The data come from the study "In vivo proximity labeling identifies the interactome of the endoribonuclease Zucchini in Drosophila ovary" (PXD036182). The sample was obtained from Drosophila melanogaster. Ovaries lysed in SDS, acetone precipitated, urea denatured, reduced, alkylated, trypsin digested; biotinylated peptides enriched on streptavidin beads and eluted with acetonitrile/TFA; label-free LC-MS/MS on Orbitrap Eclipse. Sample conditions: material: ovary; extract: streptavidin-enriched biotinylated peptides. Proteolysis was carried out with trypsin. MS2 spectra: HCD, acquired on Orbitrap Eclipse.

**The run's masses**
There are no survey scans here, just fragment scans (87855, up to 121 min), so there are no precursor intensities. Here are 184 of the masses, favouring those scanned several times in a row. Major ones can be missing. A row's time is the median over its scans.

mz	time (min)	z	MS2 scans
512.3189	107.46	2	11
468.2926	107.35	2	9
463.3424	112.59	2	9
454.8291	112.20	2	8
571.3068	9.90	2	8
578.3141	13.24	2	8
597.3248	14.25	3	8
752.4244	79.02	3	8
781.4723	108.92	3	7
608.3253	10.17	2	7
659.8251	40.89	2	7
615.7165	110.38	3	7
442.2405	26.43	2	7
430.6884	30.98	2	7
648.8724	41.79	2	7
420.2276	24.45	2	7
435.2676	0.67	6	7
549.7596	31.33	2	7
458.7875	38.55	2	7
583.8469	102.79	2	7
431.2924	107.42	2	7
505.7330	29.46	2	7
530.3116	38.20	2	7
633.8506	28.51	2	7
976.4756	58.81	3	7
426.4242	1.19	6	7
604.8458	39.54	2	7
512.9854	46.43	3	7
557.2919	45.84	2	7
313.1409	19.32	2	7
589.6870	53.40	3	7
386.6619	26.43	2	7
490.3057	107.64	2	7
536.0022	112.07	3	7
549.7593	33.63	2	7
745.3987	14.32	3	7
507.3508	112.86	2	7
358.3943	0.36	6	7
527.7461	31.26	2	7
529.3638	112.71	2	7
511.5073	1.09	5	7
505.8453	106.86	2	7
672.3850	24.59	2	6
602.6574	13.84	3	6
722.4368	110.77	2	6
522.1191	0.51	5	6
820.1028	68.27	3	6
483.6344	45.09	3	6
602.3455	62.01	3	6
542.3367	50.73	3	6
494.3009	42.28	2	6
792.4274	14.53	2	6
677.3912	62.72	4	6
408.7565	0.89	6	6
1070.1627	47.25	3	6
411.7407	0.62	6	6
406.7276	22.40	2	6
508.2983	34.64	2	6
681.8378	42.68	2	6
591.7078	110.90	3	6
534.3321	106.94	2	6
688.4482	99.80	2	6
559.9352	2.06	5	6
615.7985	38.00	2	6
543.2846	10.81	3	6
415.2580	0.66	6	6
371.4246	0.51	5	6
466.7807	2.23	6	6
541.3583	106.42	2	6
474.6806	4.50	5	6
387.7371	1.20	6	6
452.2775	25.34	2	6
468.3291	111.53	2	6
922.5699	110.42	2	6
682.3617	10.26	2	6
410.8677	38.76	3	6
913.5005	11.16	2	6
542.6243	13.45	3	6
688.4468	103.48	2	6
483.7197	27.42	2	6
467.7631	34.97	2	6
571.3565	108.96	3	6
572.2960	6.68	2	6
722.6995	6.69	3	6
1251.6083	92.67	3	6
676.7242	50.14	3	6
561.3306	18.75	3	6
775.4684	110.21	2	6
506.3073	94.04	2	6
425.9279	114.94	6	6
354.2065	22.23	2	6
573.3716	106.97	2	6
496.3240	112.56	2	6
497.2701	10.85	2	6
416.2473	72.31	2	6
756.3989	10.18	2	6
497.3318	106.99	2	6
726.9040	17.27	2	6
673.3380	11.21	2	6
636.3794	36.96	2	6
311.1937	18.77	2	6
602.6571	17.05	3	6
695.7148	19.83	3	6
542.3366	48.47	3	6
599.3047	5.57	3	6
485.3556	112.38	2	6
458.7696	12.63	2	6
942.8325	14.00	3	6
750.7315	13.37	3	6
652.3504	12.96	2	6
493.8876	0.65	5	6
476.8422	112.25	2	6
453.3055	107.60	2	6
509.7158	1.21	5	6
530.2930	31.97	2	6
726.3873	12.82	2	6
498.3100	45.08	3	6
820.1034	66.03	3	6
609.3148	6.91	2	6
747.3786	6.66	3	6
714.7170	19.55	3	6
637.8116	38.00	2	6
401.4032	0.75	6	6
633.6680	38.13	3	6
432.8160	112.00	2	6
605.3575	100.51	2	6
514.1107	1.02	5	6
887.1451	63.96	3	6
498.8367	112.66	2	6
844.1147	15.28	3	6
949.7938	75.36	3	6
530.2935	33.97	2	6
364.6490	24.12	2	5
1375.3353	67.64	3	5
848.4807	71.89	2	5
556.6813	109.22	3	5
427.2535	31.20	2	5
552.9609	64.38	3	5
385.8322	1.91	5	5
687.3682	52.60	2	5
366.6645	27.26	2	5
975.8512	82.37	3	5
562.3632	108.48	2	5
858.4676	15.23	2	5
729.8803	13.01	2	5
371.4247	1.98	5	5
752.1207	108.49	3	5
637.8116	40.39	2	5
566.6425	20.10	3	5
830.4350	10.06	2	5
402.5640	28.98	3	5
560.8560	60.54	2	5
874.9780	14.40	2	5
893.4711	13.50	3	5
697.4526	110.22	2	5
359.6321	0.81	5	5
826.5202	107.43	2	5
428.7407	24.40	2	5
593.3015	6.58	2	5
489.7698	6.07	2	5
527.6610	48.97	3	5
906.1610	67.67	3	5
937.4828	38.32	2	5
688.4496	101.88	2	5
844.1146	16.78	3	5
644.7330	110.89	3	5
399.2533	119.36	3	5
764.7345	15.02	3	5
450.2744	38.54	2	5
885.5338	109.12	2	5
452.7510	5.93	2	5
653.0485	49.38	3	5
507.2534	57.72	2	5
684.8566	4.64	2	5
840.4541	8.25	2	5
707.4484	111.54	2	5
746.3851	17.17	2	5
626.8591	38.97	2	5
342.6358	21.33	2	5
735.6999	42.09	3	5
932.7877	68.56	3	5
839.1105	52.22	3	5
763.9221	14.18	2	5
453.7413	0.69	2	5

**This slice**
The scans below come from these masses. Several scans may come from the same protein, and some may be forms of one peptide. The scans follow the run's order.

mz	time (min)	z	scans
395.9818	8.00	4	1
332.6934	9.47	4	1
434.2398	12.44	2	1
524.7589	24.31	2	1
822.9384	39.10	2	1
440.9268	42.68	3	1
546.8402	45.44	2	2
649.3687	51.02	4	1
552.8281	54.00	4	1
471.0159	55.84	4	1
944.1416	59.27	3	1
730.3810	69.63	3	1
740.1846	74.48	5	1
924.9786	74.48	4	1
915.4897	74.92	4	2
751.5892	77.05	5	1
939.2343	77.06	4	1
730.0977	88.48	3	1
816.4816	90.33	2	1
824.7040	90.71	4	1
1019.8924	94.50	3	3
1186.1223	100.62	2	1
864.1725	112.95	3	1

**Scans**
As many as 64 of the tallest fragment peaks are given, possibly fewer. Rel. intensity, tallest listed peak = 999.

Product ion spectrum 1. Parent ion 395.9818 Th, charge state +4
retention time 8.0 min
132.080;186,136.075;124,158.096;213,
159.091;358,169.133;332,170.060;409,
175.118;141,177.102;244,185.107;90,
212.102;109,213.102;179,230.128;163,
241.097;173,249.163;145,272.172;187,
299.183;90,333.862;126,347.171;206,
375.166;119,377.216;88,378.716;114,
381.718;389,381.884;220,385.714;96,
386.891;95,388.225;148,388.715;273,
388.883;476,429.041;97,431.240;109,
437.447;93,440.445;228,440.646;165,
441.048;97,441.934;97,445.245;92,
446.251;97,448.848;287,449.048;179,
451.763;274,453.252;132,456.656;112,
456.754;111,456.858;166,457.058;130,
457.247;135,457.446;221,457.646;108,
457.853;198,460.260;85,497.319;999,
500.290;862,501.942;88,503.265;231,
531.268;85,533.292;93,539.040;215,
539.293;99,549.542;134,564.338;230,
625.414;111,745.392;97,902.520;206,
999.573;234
Peak annotations: 175.12 y1, 272.17 y2, 497.32 y4, 249.16 y4^2, 625.41 y5, 902.52 y8, 451.76 y8^2, 999.57 y9, 500.29 y9^2, 333.86 y9^3, 564.34 y10^2, 441.93 y12^3, 230.13 a2, 212.10 internal PGG, 375.17 internal PGGY, 503.27 internal PGGYK, 136.08 imm Y, 159.09 imm W
Match: WAPVKPGGYKPKPR
Match probability: 0.99
Not ruled out: none
Source protein: LD47970p (anon-WO0172774.58, Q9VTZ7)

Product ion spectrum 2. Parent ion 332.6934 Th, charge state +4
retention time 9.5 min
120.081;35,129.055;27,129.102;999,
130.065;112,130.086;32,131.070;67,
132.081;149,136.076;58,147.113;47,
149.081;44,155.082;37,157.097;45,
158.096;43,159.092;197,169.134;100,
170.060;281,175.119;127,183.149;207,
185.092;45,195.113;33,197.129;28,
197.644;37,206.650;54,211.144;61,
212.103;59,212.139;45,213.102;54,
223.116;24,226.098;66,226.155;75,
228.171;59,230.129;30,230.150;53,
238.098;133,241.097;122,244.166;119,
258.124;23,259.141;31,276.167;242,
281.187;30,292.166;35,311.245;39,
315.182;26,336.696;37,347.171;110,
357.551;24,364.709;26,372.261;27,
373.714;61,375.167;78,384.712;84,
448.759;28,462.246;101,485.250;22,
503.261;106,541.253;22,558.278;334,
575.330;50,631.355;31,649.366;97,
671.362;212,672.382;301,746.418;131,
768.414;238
Against scan 1, this peptide measures about 253.15 Da lighter. Moved by the same mass, divided by the ion's charge: scan 1's y4 to 244.17 (y2 here), y5 to 372.26 (y3 here), y8 to 649.37 (y6 here), y9 to 746.42 (y7 here), y9^2 to 373.71 (y7^2 here).
Peak annotations: 147.11 y1, 244.17 y2, 372.26 y3, 649.37 y6, 746.42 y7, 373.71 y7^2, 357.55 y10^3, 258.12 b2, 129.10 y1-H2O, 130.09 y1-NH3, 226.16 y2-H2O, 230.13 a2, 136.08 imm Y, 159.09 imm W
Match: WAPVKPGGYKPK
Match probability: 0.90
Not ruled out: none
Source protein: LD47970p (anon-WO0172774.58, Q9VTZ7)

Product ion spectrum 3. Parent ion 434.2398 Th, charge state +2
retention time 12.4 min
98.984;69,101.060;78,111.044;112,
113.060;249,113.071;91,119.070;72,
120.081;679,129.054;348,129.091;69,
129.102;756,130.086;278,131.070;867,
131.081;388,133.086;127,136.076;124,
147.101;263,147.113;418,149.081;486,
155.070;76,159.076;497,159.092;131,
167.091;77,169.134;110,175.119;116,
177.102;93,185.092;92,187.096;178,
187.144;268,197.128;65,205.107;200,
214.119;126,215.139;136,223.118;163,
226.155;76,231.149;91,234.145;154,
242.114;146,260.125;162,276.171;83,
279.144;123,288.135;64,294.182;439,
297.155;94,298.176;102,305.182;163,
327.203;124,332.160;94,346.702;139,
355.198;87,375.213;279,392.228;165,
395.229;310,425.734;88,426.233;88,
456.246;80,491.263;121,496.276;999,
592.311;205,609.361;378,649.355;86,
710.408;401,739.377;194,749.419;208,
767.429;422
Peak annotations: 147.11 y1, 234.15 y2, 305.18 y3, 491.26 y4, 592.31 y5, 739.38 y6, 276.17 b2, 129.10 y1-H2O, 130.09 y1-NH3, 120.08 imm F, 159.09 imm W
Match: KFTWASK
Match probability: 0.90
Not ruled out: none
Source protein: Nucleoside diphosphate kinase (awd, P08879)

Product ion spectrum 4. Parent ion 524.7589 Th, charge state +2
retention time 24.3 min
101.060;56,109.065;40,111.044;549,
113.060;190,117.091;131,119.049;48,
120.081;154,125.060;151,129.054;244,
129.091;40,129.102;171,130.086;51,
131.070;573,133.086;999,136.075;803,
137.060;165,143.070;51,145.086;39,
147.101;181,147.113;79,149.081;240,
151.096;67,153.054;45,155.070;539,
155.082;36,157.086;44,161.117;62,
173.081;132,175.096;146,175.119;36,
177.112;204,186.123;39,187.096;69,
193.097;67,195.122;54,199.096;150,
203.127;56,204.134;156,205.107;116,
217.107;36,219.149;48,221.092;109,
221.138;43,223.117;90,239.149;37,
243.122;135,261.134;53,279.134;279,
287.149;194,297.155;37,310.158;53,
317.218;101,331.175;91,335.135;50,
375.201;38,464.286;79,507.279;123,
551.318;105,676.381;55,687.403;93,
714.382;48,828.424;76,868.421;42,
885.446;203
Peak annotations: 147.11 y1, 204.13 y2, 317.22 y3, 464.29 y4, 551.32 y5, 714.38 y6, 828.42 y7, 885.45 y8, 221.09 b2, 335.14 b3, 129.10 y1-H2O, 130.09 y1-NH3, 186.12 y2-H2O, 868.42 y8-NH3, 193.10 a2, 120.08 imm F, 136.08 imm Y
Match: YGNYSFLGK
Match probability: 0.99
Not ruled out: none
Source protein: Cytochrome c oxidase assembly factor 7 homolog (Coa7, Q9W5N0)

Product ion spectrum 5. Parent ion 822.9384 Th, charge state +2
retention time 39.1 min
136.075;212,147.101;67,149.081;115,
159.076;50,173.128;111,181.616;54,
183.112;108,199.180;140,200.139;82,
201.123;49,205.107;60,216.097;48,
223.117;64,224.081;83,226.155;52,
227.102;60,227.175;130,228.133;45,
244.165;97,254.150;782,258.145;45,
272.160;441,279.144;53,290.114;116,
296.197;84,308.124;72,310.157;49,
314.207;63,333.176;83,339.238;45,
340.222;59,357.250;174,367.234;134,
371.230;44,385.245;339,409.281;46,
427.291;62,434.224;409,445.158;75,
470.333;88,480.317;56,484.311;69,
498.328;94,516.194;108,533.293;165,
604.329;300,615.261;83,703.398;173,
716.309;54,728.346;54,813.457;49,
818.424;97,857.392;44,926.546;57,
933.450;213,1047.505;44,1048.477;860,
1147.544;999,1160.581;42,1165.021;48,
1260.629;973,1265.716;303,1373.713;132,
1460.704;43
Peak annotations: 333.18 y3, 434.22 y4, 533.29 y5, 604.33 y6, 703.40 y7, 818.42 y8, 933.45 y9, 1048.48 y10, 1147.54 y11, 1260.63 y12, 1373.71 y13, 159.08 b2, 272.16 b3, 385.25 b4, 498.33 b5, 258.15 y2-H2O, 254.15 b3-H2O, 367.23 b4-H2O, 480.32 b5-H2O, 244.17 a3, 357.25 a4, 470.33 a5, 173.13 internal SL-CO, 183.11 internal SL-H2O, 199.18 internal LI-CO, 201.12 internal SL, 227.18 internal LI, 296.20 internal SLI-H2O, 314.21 internal SLI, 371.23 internal VAVT, 427.29 internal SLIL, 445.16 internal VDDD
Match: ASLILVDDDVAVTGEK
Match probability: 0.99
Not ruled out: none
Source protein: Large ribosomal subunit protein P1 (RpLP1, P08570)

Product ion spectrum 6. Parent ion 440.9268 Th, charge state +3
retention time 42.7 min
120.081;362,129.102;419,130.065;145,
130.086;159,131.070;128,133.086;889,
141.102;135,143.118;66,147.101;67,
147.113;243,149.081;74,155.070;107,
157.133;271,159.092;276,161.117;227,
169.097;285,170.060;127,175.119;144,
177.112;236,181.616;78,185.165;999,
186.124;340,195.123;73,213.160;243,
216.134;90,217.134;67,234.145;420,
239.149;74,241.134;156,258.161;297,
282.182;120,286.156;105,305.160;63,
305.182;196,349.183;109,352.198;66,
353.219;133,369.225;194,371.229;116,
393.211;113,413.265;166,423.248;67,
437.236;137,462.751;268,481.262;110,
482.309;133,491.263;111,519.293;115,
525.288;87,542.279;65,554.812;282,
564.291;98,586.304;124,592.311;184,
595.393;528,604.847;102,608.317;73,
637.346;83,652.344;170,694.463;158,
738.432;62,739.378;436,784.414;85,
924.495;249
Against scan 3, the neutral mass is about 453.29 Da heavier. Recurring here: that scan's y1, y2, y3, y4, y5 and y6.
Peak annotations: 147.11 y1, 234.15 y2, 305.18 y3, 491.26 y4, 592.31 y5, 739.38 y6, 924.50 y7, 462.75 y7^2, 519.29 y8^2, 554.81 y9^2, 213.16 b2, 129.10 y1-H2O, 130.09 y1-NH3, 216.13 y2-H2O, 185.17 a2, 120.08 imm F, 159.09 imm W
Match: LVALK[+57.0215]FTWASK
Match probability: 0.90
Not ruled out: none
Source protein: Nucleoside diphosphate kinase (awd, P08879)

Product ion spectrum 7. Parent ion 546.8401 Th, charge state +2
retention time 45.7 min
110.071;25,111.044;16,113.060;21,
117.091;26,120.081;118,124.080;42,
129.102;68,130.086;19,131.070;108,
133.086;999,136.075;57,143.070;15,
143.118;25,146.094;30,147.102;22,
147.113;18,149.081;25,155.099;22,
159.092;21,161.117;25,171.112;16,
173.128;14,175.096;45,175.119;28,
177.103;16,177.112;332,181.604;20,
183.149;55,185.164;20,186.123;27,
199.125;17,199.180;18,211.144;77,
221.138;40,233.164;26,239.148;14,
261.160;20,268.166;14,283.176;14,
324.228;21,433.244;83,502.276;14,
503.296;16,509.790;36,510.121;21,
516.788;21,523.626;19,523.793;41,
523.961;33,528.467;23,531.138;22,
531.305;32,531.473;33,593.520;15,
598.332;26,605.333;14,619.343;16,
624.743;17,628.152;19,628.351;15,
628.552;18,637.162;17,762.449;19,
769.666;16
Peak annotations: no assignments
Match: no reliable match

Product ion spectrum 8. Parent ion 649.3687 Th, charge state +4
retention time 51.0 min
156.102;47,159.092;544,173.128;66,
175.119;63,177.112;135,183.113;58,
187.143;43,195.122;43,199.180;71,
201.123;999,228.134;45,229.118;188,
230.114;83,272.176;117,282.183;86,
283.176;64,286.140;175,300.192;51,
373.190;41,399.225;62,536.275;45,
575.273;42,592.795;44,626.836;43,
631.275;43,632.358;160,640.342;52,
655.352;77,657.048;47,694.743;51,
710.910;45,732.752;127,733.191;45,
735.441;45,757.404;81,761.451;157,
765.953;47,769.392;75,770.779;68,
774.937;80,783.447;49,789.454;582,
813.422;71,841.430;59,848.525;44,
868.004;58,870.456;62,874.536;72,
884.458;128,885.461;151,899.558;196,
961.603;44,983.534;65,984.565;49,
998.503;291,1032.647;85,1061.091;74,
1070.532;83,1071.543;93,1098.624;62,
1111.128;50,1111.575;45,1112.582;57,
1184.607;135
Peak annotations: 761.45 y7, 874.54 y8, 984.57 y17^2, 1098.62 y19^2, 732.75 y19^3, 789.45 y21^3, 229.12 b2, 286.14 b3, 399.23 b4, 201.12 a2
Match: DIGIDLIVRKEGYTFLKGTTQVK
Match probability: 0.90
Not ruled out: none
Source protein: GMP synthase (glutamine-hydrolyzing) (bur, Q8WSN4)

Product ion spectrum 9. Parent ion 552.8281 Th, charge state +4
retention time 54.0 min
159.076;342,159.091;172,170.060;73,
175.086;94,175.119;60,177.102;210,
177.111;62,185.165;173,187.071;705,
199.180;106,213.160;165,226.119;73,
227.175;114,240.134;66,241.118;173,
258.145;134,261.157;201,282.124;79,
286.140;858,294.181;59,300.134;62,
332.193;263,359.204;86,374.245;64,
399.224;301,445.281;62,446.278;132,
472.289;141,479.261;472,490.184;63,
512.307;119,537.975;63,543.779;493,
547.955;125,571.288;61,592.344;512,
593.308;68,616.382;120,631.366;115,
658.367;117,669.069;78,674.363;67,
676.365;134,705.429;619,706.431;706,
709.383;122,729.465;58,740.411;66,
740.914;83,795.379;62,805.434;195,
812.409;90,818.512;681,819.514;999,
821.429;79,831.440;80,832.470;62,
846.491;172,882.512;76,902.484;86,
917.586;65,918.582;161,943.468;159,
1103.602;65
Peak annotations: 631.37 y5, 846.49 y7, 1103.60 y9, 676.37 y11^2, 740.41 y12^2, 832.47 y14^2, 446.28 b4, 616.38 b6, 729.47 b7, 258.15 y2-H2O, 177.10 a2, 159.09 imm W, 740.91 y12^2 M+1
Match: GFKLVALKFTWASKELLEK
Match probability: 0.90
Not ruled out: none
Source protein: Nucleoside diphosphate kinase (awd, P08879)
Looks chimeric with: DAVLLIFANK (2+), giving 187.07 b2, 261.16 y2, 286.14 b3, 332.19 y3, 399.22 b4, 479.26 y4, 512.31 b5, 592.34 y5, 705.43 y6, 818.51 y7, 917.59 y8

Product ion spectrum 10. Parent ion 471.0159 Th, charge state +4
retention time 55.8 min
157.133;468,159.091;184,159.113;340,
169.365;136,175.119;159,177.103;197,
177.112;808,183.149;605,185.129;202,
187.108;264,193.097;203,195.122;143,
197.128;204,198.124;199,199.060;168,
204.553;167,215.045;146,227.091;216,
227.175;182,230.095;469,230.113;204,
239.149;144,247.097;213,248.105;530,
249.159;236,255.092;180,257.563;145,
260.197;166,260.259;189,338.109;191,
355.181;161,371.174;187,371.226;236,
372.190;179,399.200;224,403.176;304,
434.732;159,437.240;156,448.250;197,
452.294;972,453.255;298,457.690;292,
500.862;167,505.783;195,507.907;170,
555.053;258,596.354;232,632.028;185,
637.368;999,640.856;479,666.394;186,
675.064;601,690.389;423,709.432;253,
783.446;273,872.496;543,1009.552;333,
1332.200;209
Peak annotations: 260.20 y2, 596.35 y5, 709.43 y6, 640.86 y11^2, 690.39 y12^2, 783.45 y14^2, 185.13 b2, 872.50 b9, 1009.55 b10, 371.23 y3-NH3, 157.13 a2
Match: IAMSVVSALHYLHAQLK
Match probability: 0.99
Not ruled out: none
Source protein: mitogen-activated protein kinase kinase (lic, O62602)

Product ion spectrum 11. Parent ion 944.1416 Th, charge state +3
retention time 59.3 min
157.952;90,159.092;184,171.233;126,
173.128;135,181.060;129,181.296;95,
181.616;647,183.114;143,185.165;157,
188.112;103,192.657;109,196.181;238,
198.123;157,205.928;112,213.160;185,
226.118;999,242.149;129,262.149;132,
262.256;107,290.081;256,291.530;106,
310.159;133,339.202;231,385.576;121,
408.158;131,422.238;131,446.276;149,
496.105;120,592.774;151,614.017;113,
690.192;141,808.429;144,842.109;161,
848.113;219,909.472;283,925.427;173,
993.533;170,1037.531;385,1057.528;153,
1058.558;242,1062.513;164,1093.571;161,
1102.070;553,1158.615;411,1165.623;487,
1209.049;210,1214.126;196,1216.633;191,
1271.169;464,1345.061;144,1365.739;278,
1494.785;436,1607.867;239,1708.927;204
Peak annotations: 262.15 y2, 446.28 y4, 808.43 y7, 909.47 y8, 1037.53 y9, 1165.62 y10, 1365.74 y12, 1494.79 y13, 1607.87 y14, 1708.93 y15, 1058.56 y18^2, 1102.07 y19^2, 1158.62 y20^2, 1271.17 y22^2, 290.08 b2, 1093.57 y19-NH3^2, 1214.13 y21-NH3^2, 198.12 internal PQ-CO, 226.12 internal PQ, 242.15 internal QL, 339.20 internal PQL
Match: EC[+57.0215]PQLSMYITLESIKQTQYAALSR
Match probability: 0.99
Not ruled out: none
Source protein: Molybdenum cofactor synthesis protein cinnamon (cin, P39205)

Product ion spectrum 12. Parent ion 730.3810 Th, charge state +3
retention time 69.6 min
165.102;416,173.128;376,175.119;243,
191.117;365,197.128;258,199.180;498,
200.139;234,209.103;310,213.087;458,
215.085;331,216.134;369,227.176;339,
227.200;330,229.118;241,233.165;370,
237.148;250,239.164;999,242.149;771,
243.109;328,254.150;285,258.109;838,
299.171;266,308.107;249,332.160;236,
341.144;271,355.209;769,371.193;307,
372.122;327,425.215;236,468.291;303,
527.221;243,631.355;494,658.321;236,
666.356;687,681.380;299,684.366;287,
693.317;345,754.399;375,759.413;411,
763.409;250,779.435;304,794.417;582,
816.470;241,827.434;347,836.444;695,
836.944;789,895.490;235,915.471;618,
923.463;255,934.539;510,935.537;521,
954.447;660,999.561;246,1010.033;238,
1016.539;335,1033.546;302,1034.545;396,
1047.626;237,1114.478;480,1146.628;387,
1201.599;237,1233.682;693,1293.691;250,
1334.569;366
Peak annotations: 836.44 y14^2, 258.11 b3, 371.19 b4, 827.43 y14-H2O^2, 836.94 y14^2 M+1
Match: AGEIFPASVLRFDFISKYE
Match probability: 0.60
Not ruled out: other, probability 0.40
Source protein: Molybdenum cofactor synthesis protein cinnamon (cin, P39205), if the peptide is right
Looks chimeric with: LQINQSIIFC[+57.0215]NSTQRVELLAKKITELGYC[+57.0215]C[+57.0215]YYIHAK (6+), giving 242.15 b2, 355.21 y3, 468.29 y4, 631.36 y5, 684.37 b6, 794.42 y6, 954.45 y7, 1114.48 y8, 1334.57 y10

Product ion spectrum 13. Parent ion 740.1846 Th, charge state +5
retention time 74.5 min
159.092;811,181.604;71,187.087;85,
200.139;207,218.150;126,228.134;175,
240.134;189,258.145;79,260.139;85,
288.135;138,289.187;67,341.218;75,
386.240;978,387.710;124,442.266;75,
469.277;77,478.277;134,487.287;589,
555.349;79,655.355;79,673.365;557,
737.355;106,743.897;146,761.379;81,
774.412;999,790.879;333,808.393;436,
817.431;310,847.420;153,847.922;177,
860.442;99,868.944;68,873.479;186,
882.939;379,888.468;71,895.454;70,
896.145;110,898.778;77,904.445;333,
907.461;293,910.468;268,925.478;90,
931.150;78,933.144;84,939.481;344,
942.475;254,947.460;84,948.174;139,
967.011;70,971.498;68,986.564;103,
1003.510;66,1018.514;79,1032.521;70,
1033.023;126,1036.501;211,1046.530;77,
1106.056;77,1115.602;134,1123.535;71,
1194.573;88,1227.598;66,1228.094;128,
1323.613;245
Peak annotations: 218.15 y2, 289.19 y3, 386.24 y4, 487.29 y5, 673.37 y6, 774.41 y7, 387.71 y7^2, 873.48 y8, 986.56 y9, 1115.60 y10, 743.90 y13^2, 817.43 y14^2, 910.47 y15^2, 967.01 y16^2, 228.13 b2, 341.22 b3, 478.28 b4, 737.36 b7, 808.39 b8, 907.46 b9, 1036.50 b10, 1123.54 b11, 1194.57 b12, 1323.61 b13, 790.88 b15^2, 847.42 b16^2, 882.94 b17^2, 939.48 b18^2, 1032.52 b19^2, 1106.06 b20^2, 1227.60 b22^2, 904.45 b24^3, 469.28 y5-H2O, 655.36 y6-H2O, 200.14 a2, 240.13 internal PAA, 258.15 internal EK, 260.14 internal TW-CO, 288.14 internal TW, 442.27 internal KEIA, 159.09 imm W, 847.92 b16^2 M+1, 1033.02 b19^2 M+1, 1228.09 b22^2 M+1
Match: NIIHGSDAVESAEKEIALWFNEKELVTWTPAAK
Match probability: 0.99
Not ruled out: none
Source protein: Nucleoside diphosphate kinase (awd, P08879)

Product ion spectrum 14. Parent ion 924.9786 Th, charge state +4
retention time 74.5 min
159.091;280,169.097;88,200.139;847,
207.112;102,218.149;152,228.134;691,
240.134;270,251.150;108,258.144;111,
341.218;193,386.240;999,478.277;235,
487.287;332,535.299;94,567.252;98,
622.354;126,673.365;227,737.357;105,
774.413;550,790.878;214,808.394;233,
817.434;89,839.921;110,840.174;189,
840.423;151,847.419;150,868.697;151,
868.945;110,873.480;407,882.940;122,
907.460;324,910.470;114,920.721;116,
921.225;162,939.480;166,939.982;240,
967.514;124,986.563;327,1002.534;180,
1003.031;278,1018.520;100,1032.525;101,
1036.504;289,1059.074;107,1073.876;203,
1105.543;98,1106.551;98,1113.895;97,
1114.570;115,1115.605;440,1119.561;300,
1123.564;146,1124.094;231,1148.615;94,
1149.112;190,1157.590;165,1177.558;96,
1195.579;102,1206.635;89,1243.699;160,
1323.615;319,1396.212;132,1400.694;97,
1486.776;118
Same neutral mass as scan 13, in a different charge state and at about the same time. Recurring here: that scan's y5, y6, y7, y8, y9, y10, y14^2 and y15^2.
Peak annotations: 218.15 y2, 386.24 y4, 487.29 y5, 673.37 y6, 774.41 y7, 873.48 y8, 986.56 y9, 1115.61 y10, 1243.70 y11, 622.35 y11^2, 1486.78 y13, 817.43 y14^2, 910.47 y15^2, 1002.53 y17^2, 1059.07 y18^2, 1073.88 y29^3, 1119.56 y30^3, 839.92 y30^4, 228.13 b2, 341.22 b3, 478.28 b4, 535.30 b5, 737.36 b7, 808.39 b8, 907.46 b9, 1036.50 b10, 1323.62 b13, 790.88 b15^2, 847.42 b16^2, 882.94 b17^2, 939.48 b18^2, 1032.53 b19^2, 200.14 a2, 920.72 parent-NH3^4, 169.10 internal PA, 240.13 internal PAA, 251.15 internal IH, 258.14 internal EK, 159.09 imm W, 840.17 y30^4 M+1, 840.42 y30^4 M+2, 939.98 b18^2 M+1, 1003.03 y17^2 M+1
Match: NIIHGSDAVESAEKEIALWFNEKELVTWTPAAK
Match probability: 0.99
Not ruled out: none
Source protein: Nucleoside diphosphate kinase (awd, P08879)

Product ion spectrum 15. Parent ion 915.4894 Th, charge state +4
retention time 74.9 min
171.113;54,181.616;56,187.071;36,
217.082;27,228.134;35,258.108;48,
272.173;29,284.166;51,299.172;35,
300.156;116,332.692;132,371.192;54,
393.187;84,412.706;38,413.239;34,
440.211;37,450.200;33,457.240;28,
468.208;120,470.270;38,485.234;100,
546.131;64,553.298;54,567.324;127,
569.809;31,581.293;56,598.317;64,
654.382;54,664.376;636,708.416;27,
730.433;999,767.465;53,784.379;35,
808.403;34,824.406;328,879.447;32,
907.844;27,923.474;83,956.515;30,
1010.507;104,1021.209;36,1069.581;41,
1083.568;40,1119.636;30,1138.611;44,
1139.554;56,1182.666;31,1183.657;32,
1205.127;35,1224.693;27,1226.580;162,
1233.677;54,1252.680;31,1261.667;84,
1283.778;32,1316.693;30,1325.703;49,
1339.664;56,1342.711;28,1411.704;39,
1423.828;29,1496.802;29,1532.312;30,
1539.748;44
Peak annotations: 272.17 y2, 470.27 y4, 567.32 y5, 284.17 y5^2, 664.38 y6, 332.69 y6^2, 824.41 y7, 412.71 y7^2, 923.47 y8, 1010.51 y9, 1139.55 y10, 1226.58 y11, 1339.66 y12, 1539.75 y14, 1083.57 y20^2, 1021.21 y28^3, 171.11 b2, 300.16 b3, 371.19 b4, 485.23 b5, 598.32 b6, 784.38 b8, 1138.61 b11, 468.21 b5-NH3, 581.29 b6-NH3, 879.45 b9-H2O, 1233.68 b12-H2O, 457.24 a5, 187.07 internal GE, 217.08 internal SE, 228.13 internal NI, 258.11 internal GEA, 299.17 internal ANI, 413.24 internal IADI
Match: LGEANIADIIQLLEAKEGKIEAISESVC[+57.0215]PPPTPR
Match probability: 0.99
Not ruled out: none
Source protein: LD47970p (anon-WO0172774.58, Q9VTZ7)

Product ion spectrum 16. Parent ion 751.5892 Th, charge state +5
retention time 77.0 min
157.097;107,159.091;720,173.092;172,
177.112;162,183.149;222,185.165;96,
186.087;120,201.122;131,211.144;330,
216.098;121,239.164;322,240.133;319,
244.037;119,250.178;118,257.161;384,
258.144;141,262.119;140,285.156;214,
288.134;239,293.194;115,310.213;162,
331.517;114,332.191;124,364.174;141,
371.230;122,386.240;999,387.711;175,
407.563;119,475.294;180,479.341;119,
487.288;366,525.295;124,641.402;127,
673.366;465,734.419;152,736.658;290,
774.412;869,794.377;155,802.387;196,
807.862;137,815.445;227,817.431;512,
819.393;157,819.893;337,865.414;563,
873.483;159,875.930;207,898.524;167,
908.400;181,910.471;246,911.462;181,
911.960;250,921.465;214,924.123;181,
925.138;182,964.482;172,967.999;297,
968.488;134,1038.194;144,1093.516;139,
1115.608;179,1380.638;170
Compared with scan 13, this peptide measures about 57.02 Da heavier. Recurring here: that scan's y5, y6, y7, y7^2, y8, y10, y14^2 and y15^2. Shifted by that mass: scan 13's b2 to 285.16, b7 to 794.38, b8 to 865.41, b9 to 964.48, b10 to 1093.52.
Peak annotations: 386.24 y4, 487.29 y5, 673.37 y6, 774.41 y7, 387.71 y7^2, 873.48 y8, 1115.61 y10, 817.43 y14^2, 910.47 y15^2, 285.16 b2, 794.38 b7, 865.41 b8, 964.48 b9, 1093.52 b10, 1380.64 b13, 819.39 b15^2, 875.93 b16^2, 968.00 b18^2, 201.12 y2-NH3, 257.16 a2, 240.13 internal PAA, 258.14 internal EK, 262.12 internal FN, 288.13 internal TW, 371.23 internal KEI, 159.09 imm W
Match: [+57.0215]-NIIHGSDAVESAEKEIALWFNEKELVTWTPAAK
Match probability: 0.55
Not ruled out: NIIH[+57.0215]GSDAVESAEKEIALWFNEKELVTWTPAAK, probability 0.05; other, probability 0.40
Source protein: Nucleoside diphosphate kinase (awd, P08879), if the peptide is right

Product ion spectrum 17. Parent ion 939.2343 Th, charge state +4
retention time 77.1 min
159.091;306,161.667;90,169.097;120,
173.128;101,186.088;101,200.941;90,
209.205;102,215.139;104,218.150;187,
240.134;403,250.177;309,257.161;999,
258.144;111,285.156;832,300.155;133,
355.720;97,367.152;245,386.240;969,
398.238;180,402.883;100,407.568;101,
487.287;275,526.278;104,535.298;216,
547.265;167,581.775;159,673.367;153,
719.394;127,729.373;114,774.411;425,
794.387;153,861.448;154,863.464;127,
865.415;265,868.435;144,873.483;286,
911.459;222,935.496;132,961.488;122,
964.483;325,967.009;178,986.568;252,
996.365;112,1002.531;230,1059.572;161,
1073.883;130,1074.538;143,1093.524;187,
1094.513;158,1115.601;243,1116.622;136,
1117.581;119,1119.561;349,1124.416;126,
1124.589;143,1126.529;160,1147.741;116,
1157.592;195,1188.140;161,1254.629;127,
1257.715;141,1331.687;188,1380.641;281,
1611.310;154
Relative to scan 13, the neutral mass is about 57.02 Da heavier. The peaks in common include scan 13's y4, y5, y6, y7, y8, y9, y10 and y16^2. Shifted by that mass: that scan's b2 to 285.16, b3 to 398.24, b4 to 535.30, b7 to 794.39, b8 to 865.42.
Peak annotations: 218.15 y2, 386.24 y4, 487.29 y5, 673.37 y6, 774.41 y7, 873.48 y8, 986.57 y9, 1115.60 y10, 967.01 y16^2, 1002.53 y17^2, 1073.88 y29^3, 1119.56 y30^3, 285.16 b2, 398.24 b3, 535.30 b4, 794.39 b7, 865.42 b8, 964.48 b9, 1093.52 b10, 547.27 b10^2, 1380.64 b13, 911.46 b17^2, 581.78 b11-H2O^2, 257.16 a2, 169.10 internal PA, 240.13 internal PAA, 258.14 internal EK, 300.16 internal AVE, 159.09 imm W
Match: [+57.0215]-NIIHGSDAVESAEKEIALWFNEKELVTWTPAAK
Match probability: 0.70
Not ruled out: other, probability 0.30
Source protein: Nucleoside diphosphate kinase (awd, P08879), if the peptide is right

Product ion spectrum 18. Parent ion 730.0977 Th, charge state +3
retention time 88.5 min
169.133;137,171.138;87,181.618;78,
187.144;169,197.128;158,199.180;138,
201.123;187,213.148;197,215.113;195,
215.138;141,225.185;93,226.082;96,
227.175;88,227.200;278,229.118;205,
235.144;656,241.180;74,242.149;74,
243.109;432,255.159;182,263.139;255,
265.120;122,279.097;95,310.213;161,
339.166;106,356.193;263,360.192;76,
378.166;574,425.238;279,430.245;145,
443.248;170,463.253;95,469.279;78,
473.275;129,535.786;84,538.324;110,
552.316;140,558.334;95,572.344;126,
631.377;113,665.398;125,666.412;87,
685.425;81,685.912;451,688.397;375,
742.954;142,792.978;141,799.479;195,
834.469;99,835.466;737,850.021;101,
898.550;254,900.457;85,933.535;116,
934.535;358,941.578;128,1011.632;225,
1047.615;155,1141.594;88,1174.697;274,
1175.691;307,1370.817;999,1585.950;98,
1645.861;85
Peak annotations: 430.25 y3, 558.33 y4, 799.48 y6, 898.55 y7, 1011.63 y8, 1174.70 y9, 1370.82 y11, 685.91 y11^2, 792.98 y13^2, 263.14 b2, 378.17 b3, 235.14 a2, 310.21 internal LPV, 360.19 internal PVY, 443.25 internal DIIT, 473.28 internal LPVY, 572.34 internal PVYLV, 685.43 internal PVYLVL, 1175.69 y9 M+1
Match: VYDIITLPVYLVLQKPWK
Match probability: 0.99
Not ruled out: none
Source protein: long-chain-fatty-acid--CoA ligase (Acsl, A0A0B4KFE4)

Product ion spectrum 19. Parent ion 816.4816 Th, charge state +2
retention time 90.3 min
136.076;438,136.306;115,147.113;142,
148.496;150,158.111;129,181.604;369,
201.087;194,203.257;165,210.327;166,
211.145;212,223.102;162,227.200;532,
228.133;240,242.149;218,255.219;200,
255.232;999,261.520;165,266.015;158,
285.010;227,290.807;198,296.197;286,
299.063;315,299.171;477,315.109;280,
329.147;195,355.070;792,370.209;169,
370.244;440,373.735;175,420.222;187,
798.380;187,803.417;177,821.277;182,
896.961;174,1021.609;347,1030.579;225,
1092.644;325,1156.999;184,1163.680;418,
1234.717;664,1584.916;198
Peak annotations: 147.11 y1, 1021.61 y9, 1092.64 y10, 1163.68 y11, 1234.72 y12, 242.15 b3, 299.17 b4, 228.13 internal GLG
Match: AGLGVAAATMLGFIVLK
Match probability: 0.90
Not ruled out: none
Source protein: Mitochondrial Rho GTPase (Miro, Q8IMX7)

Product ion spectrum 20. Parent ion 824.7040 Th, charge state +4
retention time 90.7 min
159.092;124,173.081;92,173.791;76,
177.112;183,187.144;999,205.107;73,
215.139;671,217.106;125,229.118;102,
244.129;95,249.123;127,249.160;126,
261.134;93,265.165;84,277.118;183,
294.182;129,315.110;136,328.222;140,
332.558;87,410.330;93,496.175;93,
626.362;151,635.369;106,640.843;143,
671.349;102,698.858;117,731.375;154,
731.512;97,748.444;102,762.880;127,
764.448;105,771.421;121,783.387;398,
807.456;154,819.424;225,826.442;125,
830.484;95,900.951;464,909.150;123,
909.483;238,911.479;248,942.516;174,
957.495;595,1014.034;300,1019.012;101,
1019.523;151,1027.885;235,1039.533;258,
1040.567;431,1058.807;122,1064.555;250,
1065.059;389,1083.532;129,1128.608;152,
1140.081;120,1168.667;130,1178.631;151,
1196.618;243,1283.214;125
Peak annotations: 294.18 y2, 783.39 y7, 911.48 y8, 1039.53 y9, 640.84 y11^2, 762.88 y13^2, 819.42 y14^2, 900.95 y15^2, 957.50 y16^2, 1014.03 y17^2, 1064.56 y18^2, 1128.61 y19^2, 1283.21 y22^2, 909.15 y23^3, 1027.89 y26^3, 215.14 b2, 328.22 b3, 731.38 b6, 1040.57 b9, 1168.67 b10, 635.37 b11^2, 748.44 b13^2, 626.36 b11-H2O^2, 942.52 b16-NH3^2, 187.14 a2, 229.12 internal LD, 244.13 internal DK, 909.48 y23^3 M+1, 1065.06 y18^2 M+1
Match: TLLDKC[+57.0215]PLVKTIIYIEDQLQKTETTGFK
Match probability: 0.99
Not ruled out: none
Source protein: long-chain-fatty-acid--CoA ligase (Acsl, A0A0B4KFE4)

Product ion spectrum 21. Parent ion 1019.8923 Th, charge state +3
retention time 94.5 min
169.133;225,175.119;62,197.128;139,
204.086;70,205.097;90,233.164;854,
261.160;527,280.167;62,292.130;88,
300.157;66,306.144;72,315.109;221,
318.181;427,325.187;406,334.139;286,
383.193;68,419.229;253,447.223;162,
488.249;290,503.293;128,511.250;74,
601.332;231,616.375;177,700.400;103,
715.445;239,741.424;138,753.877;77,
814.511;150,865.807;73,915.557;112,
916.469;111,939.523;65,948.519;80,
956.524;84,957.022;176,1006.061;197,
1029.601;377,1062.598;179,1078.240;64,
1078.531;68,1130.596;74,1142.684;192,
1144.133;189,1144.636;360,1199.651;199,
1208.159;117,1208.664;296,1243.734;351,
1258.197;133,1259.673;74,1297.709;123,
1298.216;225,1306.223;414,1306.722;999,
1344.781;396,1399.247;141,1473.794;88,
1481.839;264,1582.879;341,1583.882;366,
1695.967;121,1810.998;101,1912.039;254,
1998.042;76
Peak annotations: 175.12 y1, 503.29 y4, 616.38 y5, 715.45 y6, 814.51 y7, 915.56 y8, 1029.60 y9, 1142.68 y10, 1243.73 y11, 1344.78 y12, 1481.84 y13, 741.42 y13^2, 1582.88 y14, 1695.97 y15, 1811.00 y16, 1912.04 y17, 956.52 y17^2, 1006.06 y18^2, 1062.60 y19^2, 1144.13 y20^2, 1208.16 y21^2, 1306.22 y23^2, 1399.25 y25^2, 261.16 b2, 318.18 b3, 447.22 b4, 1199.65 y21-NH3^2, 1297.71 y23-NH3^2, 233.16 a2, 419.23 a4, 169.13 internal PV-CO, 197.13 internal PV, 205.10 internal FG, 292.13 internal QY, 325.19 internal PVQ, 334.14 internal FGE, 383.19 internal GEPV, 488.25 internal PVQY, 601.33 internal PVQYL, 700.40 internal PVQYLV, 957.02 y17^2 M+1, 1144.64 y20^2 M+1, 1208.66 y21^2 M+1, 1298.22 y23-NH3^2 M+1, 1306.72 y23^2 M+1, 1583.88 y14 M+1
Match: IFGEPVQYLVTDITHTTLNTVVLSQLR
Match probability: 0.99
Not ruled out: none
Source protein: GMP synthase (glutamine-hydrolyzing) (bur, Q8WSN4)

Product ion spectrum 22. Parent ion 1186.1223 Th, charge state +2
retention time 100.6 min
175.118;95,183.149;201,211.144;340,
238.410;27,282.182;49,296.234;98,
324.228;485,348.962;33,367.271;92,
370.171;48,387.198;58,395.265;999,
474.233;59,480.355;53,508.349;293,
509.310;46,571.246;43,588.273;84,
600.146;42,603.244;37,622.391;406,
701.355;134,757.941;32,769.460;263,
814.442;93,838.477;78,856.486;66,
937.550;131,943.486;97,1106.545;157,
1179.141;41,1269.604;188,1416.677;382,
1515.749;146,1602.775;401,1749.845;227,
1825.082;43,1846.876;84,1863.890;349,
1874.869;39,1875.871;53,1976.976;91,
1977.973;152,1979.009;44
Peak annotations: no assignments
Match: no confident match

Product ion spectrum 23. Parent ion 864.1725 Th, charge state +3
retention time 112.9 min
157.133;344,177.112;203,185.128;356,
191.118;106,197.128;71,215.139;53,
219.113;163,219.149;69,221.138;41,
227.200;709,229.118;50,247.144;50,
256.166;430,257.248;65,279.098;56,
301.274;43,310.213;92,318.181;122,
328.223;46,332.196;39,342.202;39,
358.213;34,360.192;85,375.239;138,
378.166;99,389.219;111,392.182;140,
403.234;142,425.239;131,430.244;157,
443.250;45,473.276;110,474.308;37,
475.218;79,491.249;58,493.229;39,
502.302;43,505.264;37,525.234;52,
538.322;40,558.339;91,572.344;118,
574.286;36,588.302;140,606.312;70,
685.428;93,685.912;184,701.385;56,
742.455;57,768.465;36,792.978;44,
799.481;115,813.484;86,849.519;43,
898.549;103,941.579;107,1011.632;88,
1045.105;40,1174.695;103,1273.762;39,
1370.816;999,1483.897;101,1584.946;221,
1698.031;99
Against scan 18, this peptide measures about 402.22 Da heavier. Recurring here: scan 18's y4, y6, y7, y8, y9, y11, y11^2 and y13^2.
Peak annotations: 430.24 y3, 558.34 y4, 799.48 y6, 898.55 y7, 1011.63 y8, 1174.70 y9, 1273.76 y10, 1370.82 y11, 685.91 y11^2, 1483.90 y12, 742.46 y12^2, 1584.95 y13, 792.98 y13^2, 1698.03 y14, 849.52 y14^2, 1045.11 y17^2, 185.13 b2, 256.17 b3, 403.23 b4, 502.30 b5, 157.13 a2, 375.24 a4, 474.31 a5, 191.12 internal AF-CO, 197.13 internal PV, 215.14 internal IT, 219.11 internal AF, 219.15 internal FV-CO, 229.12 internal DI, 247.14 internal FV, 279.10 internal YD, 310.21 internal LPV, 318.18 internal AFV, 328.22 internal IIT, 332.20 internal IAF, 342.20 internal DII, 360.19 internal PVY, 378.17 internal VYD, 392.18 internal YDI, 443.25 internal DIIT, 473.28 internal LPVY, 491.25 internal VYDI, 505.26 internal YDII, 525.23 internal FVYD, 572.34 internal PVYLV, 685.43 internal PVYLVL
Match: AIAFVYDIITLPVYLVLQKPWK
Match probability: 0.99
Not ruled out: none
Source protein: long-chain-fatty-acid--CoA ligase (Acsl, A0A0B4KFE4)

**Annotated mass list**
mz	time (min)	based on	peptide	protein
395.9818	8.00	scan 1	WAPVKPGGYKPKPR	LD47970p (Q9VTZ7)
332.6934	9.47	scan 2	WAPVKPGGYKPK	LD47970p (Q9VTZ7)
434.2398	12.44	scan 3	KFTWASK	awd
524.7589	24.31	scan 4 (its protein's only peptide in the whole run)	YGNYSFLGK	Coa7 (rests on one peptide)
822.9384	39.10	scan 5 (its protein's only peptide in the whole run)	ASLILVDDDVAVTGEK	RpLP1 (rests on one peptide)
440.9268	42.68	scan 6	LVALK[+57.0215]FTWASK	awd
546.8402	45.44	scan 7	not assigned	-
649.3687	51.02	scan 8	DIGIDLIVRKEGYTFLKGTTQVK	bur
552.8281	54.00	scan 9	GFKLVALKFTWASKELLEK	awd
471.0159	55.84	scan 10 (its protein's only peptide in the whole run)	IAMSVVSALHYLHAQLK	lic (rests on one peptide)
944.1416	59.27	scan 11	EC[+57.0215]PQLSMYITLESIKQTQYAALSR	cin
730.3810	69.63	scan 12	AGEIFPASVLRFDFISKYE (uncertain)	cin, if the peptide is right
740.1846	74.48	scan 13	NIIHGSDAVESAEKEIALWFNEKELVTWTPAAK	awd
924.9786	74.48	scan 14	NIIHGSDAVESAEKEIALWFNEKELVTWTPAAK	awd
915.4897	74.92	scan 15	LGEANIADIIQLLEAKEGKIEAISESVC[+57.0215]PPPTPR	LD47970p (Q9VTZ7)
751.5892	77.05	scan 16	[+57.0215]-NIIHGSDAVESAEKEIALWFNEKELVTWTPAAK (uncertain)	awd, if the peptide is right
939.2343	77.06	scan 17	[+57.0215]-NIIHGSDAVESAEKEIALWFNEKELVTWTPAAK (uncertain)	awd, if the peptide is right
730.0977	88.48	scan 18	VYDIITLPVYLVLQKPWK	Acsl
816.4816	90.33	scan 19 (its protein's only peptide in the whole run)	AGLGVAAATMLGFIVLK	Miro (rests on one peptide)
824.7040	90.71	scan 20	TLLDKC[+57.0215]PLVKTIIYIEDQLQKTETTGFK	Acsl
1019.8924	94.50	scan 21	IFGEPVQYLVTDITHTTLNTVVLSQLR	bur
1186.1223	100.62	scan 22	not assigned	-
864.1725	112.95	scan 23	AIAFVYDIITLPVYLVLQKPWK	Acsl

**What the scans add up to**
- Scans 1, 2 and 15: 3 peptides of LD47970p (anon-WO0172774.58, Q9VTZ7). These scans cover residues 36-69 and 292-305 of its 509 residues.
- Scans 3, 6, 9, 13 and 14: 4 peptides of Nucleoside diphosphate kinase (awd, P08879). These scans cover residues 33-51 and 116-148 of its 153 residues. Scans 16 and 17 may belong here too.
- Scans 8 and 21: 2 peptides of GMP synthase (glutamine-hydrolyzing) (bur, Q8WSN4). These scans cover residues 281-303 and 552-578 of its 720 residues.
- Scans 18, 20 and 23: 3 peptides of long-chain-fatty-acid--CoA ligase (Acsl, A0A0B4KFE4). These scans cover residues 15-36 and 234-261 of its 728 residues.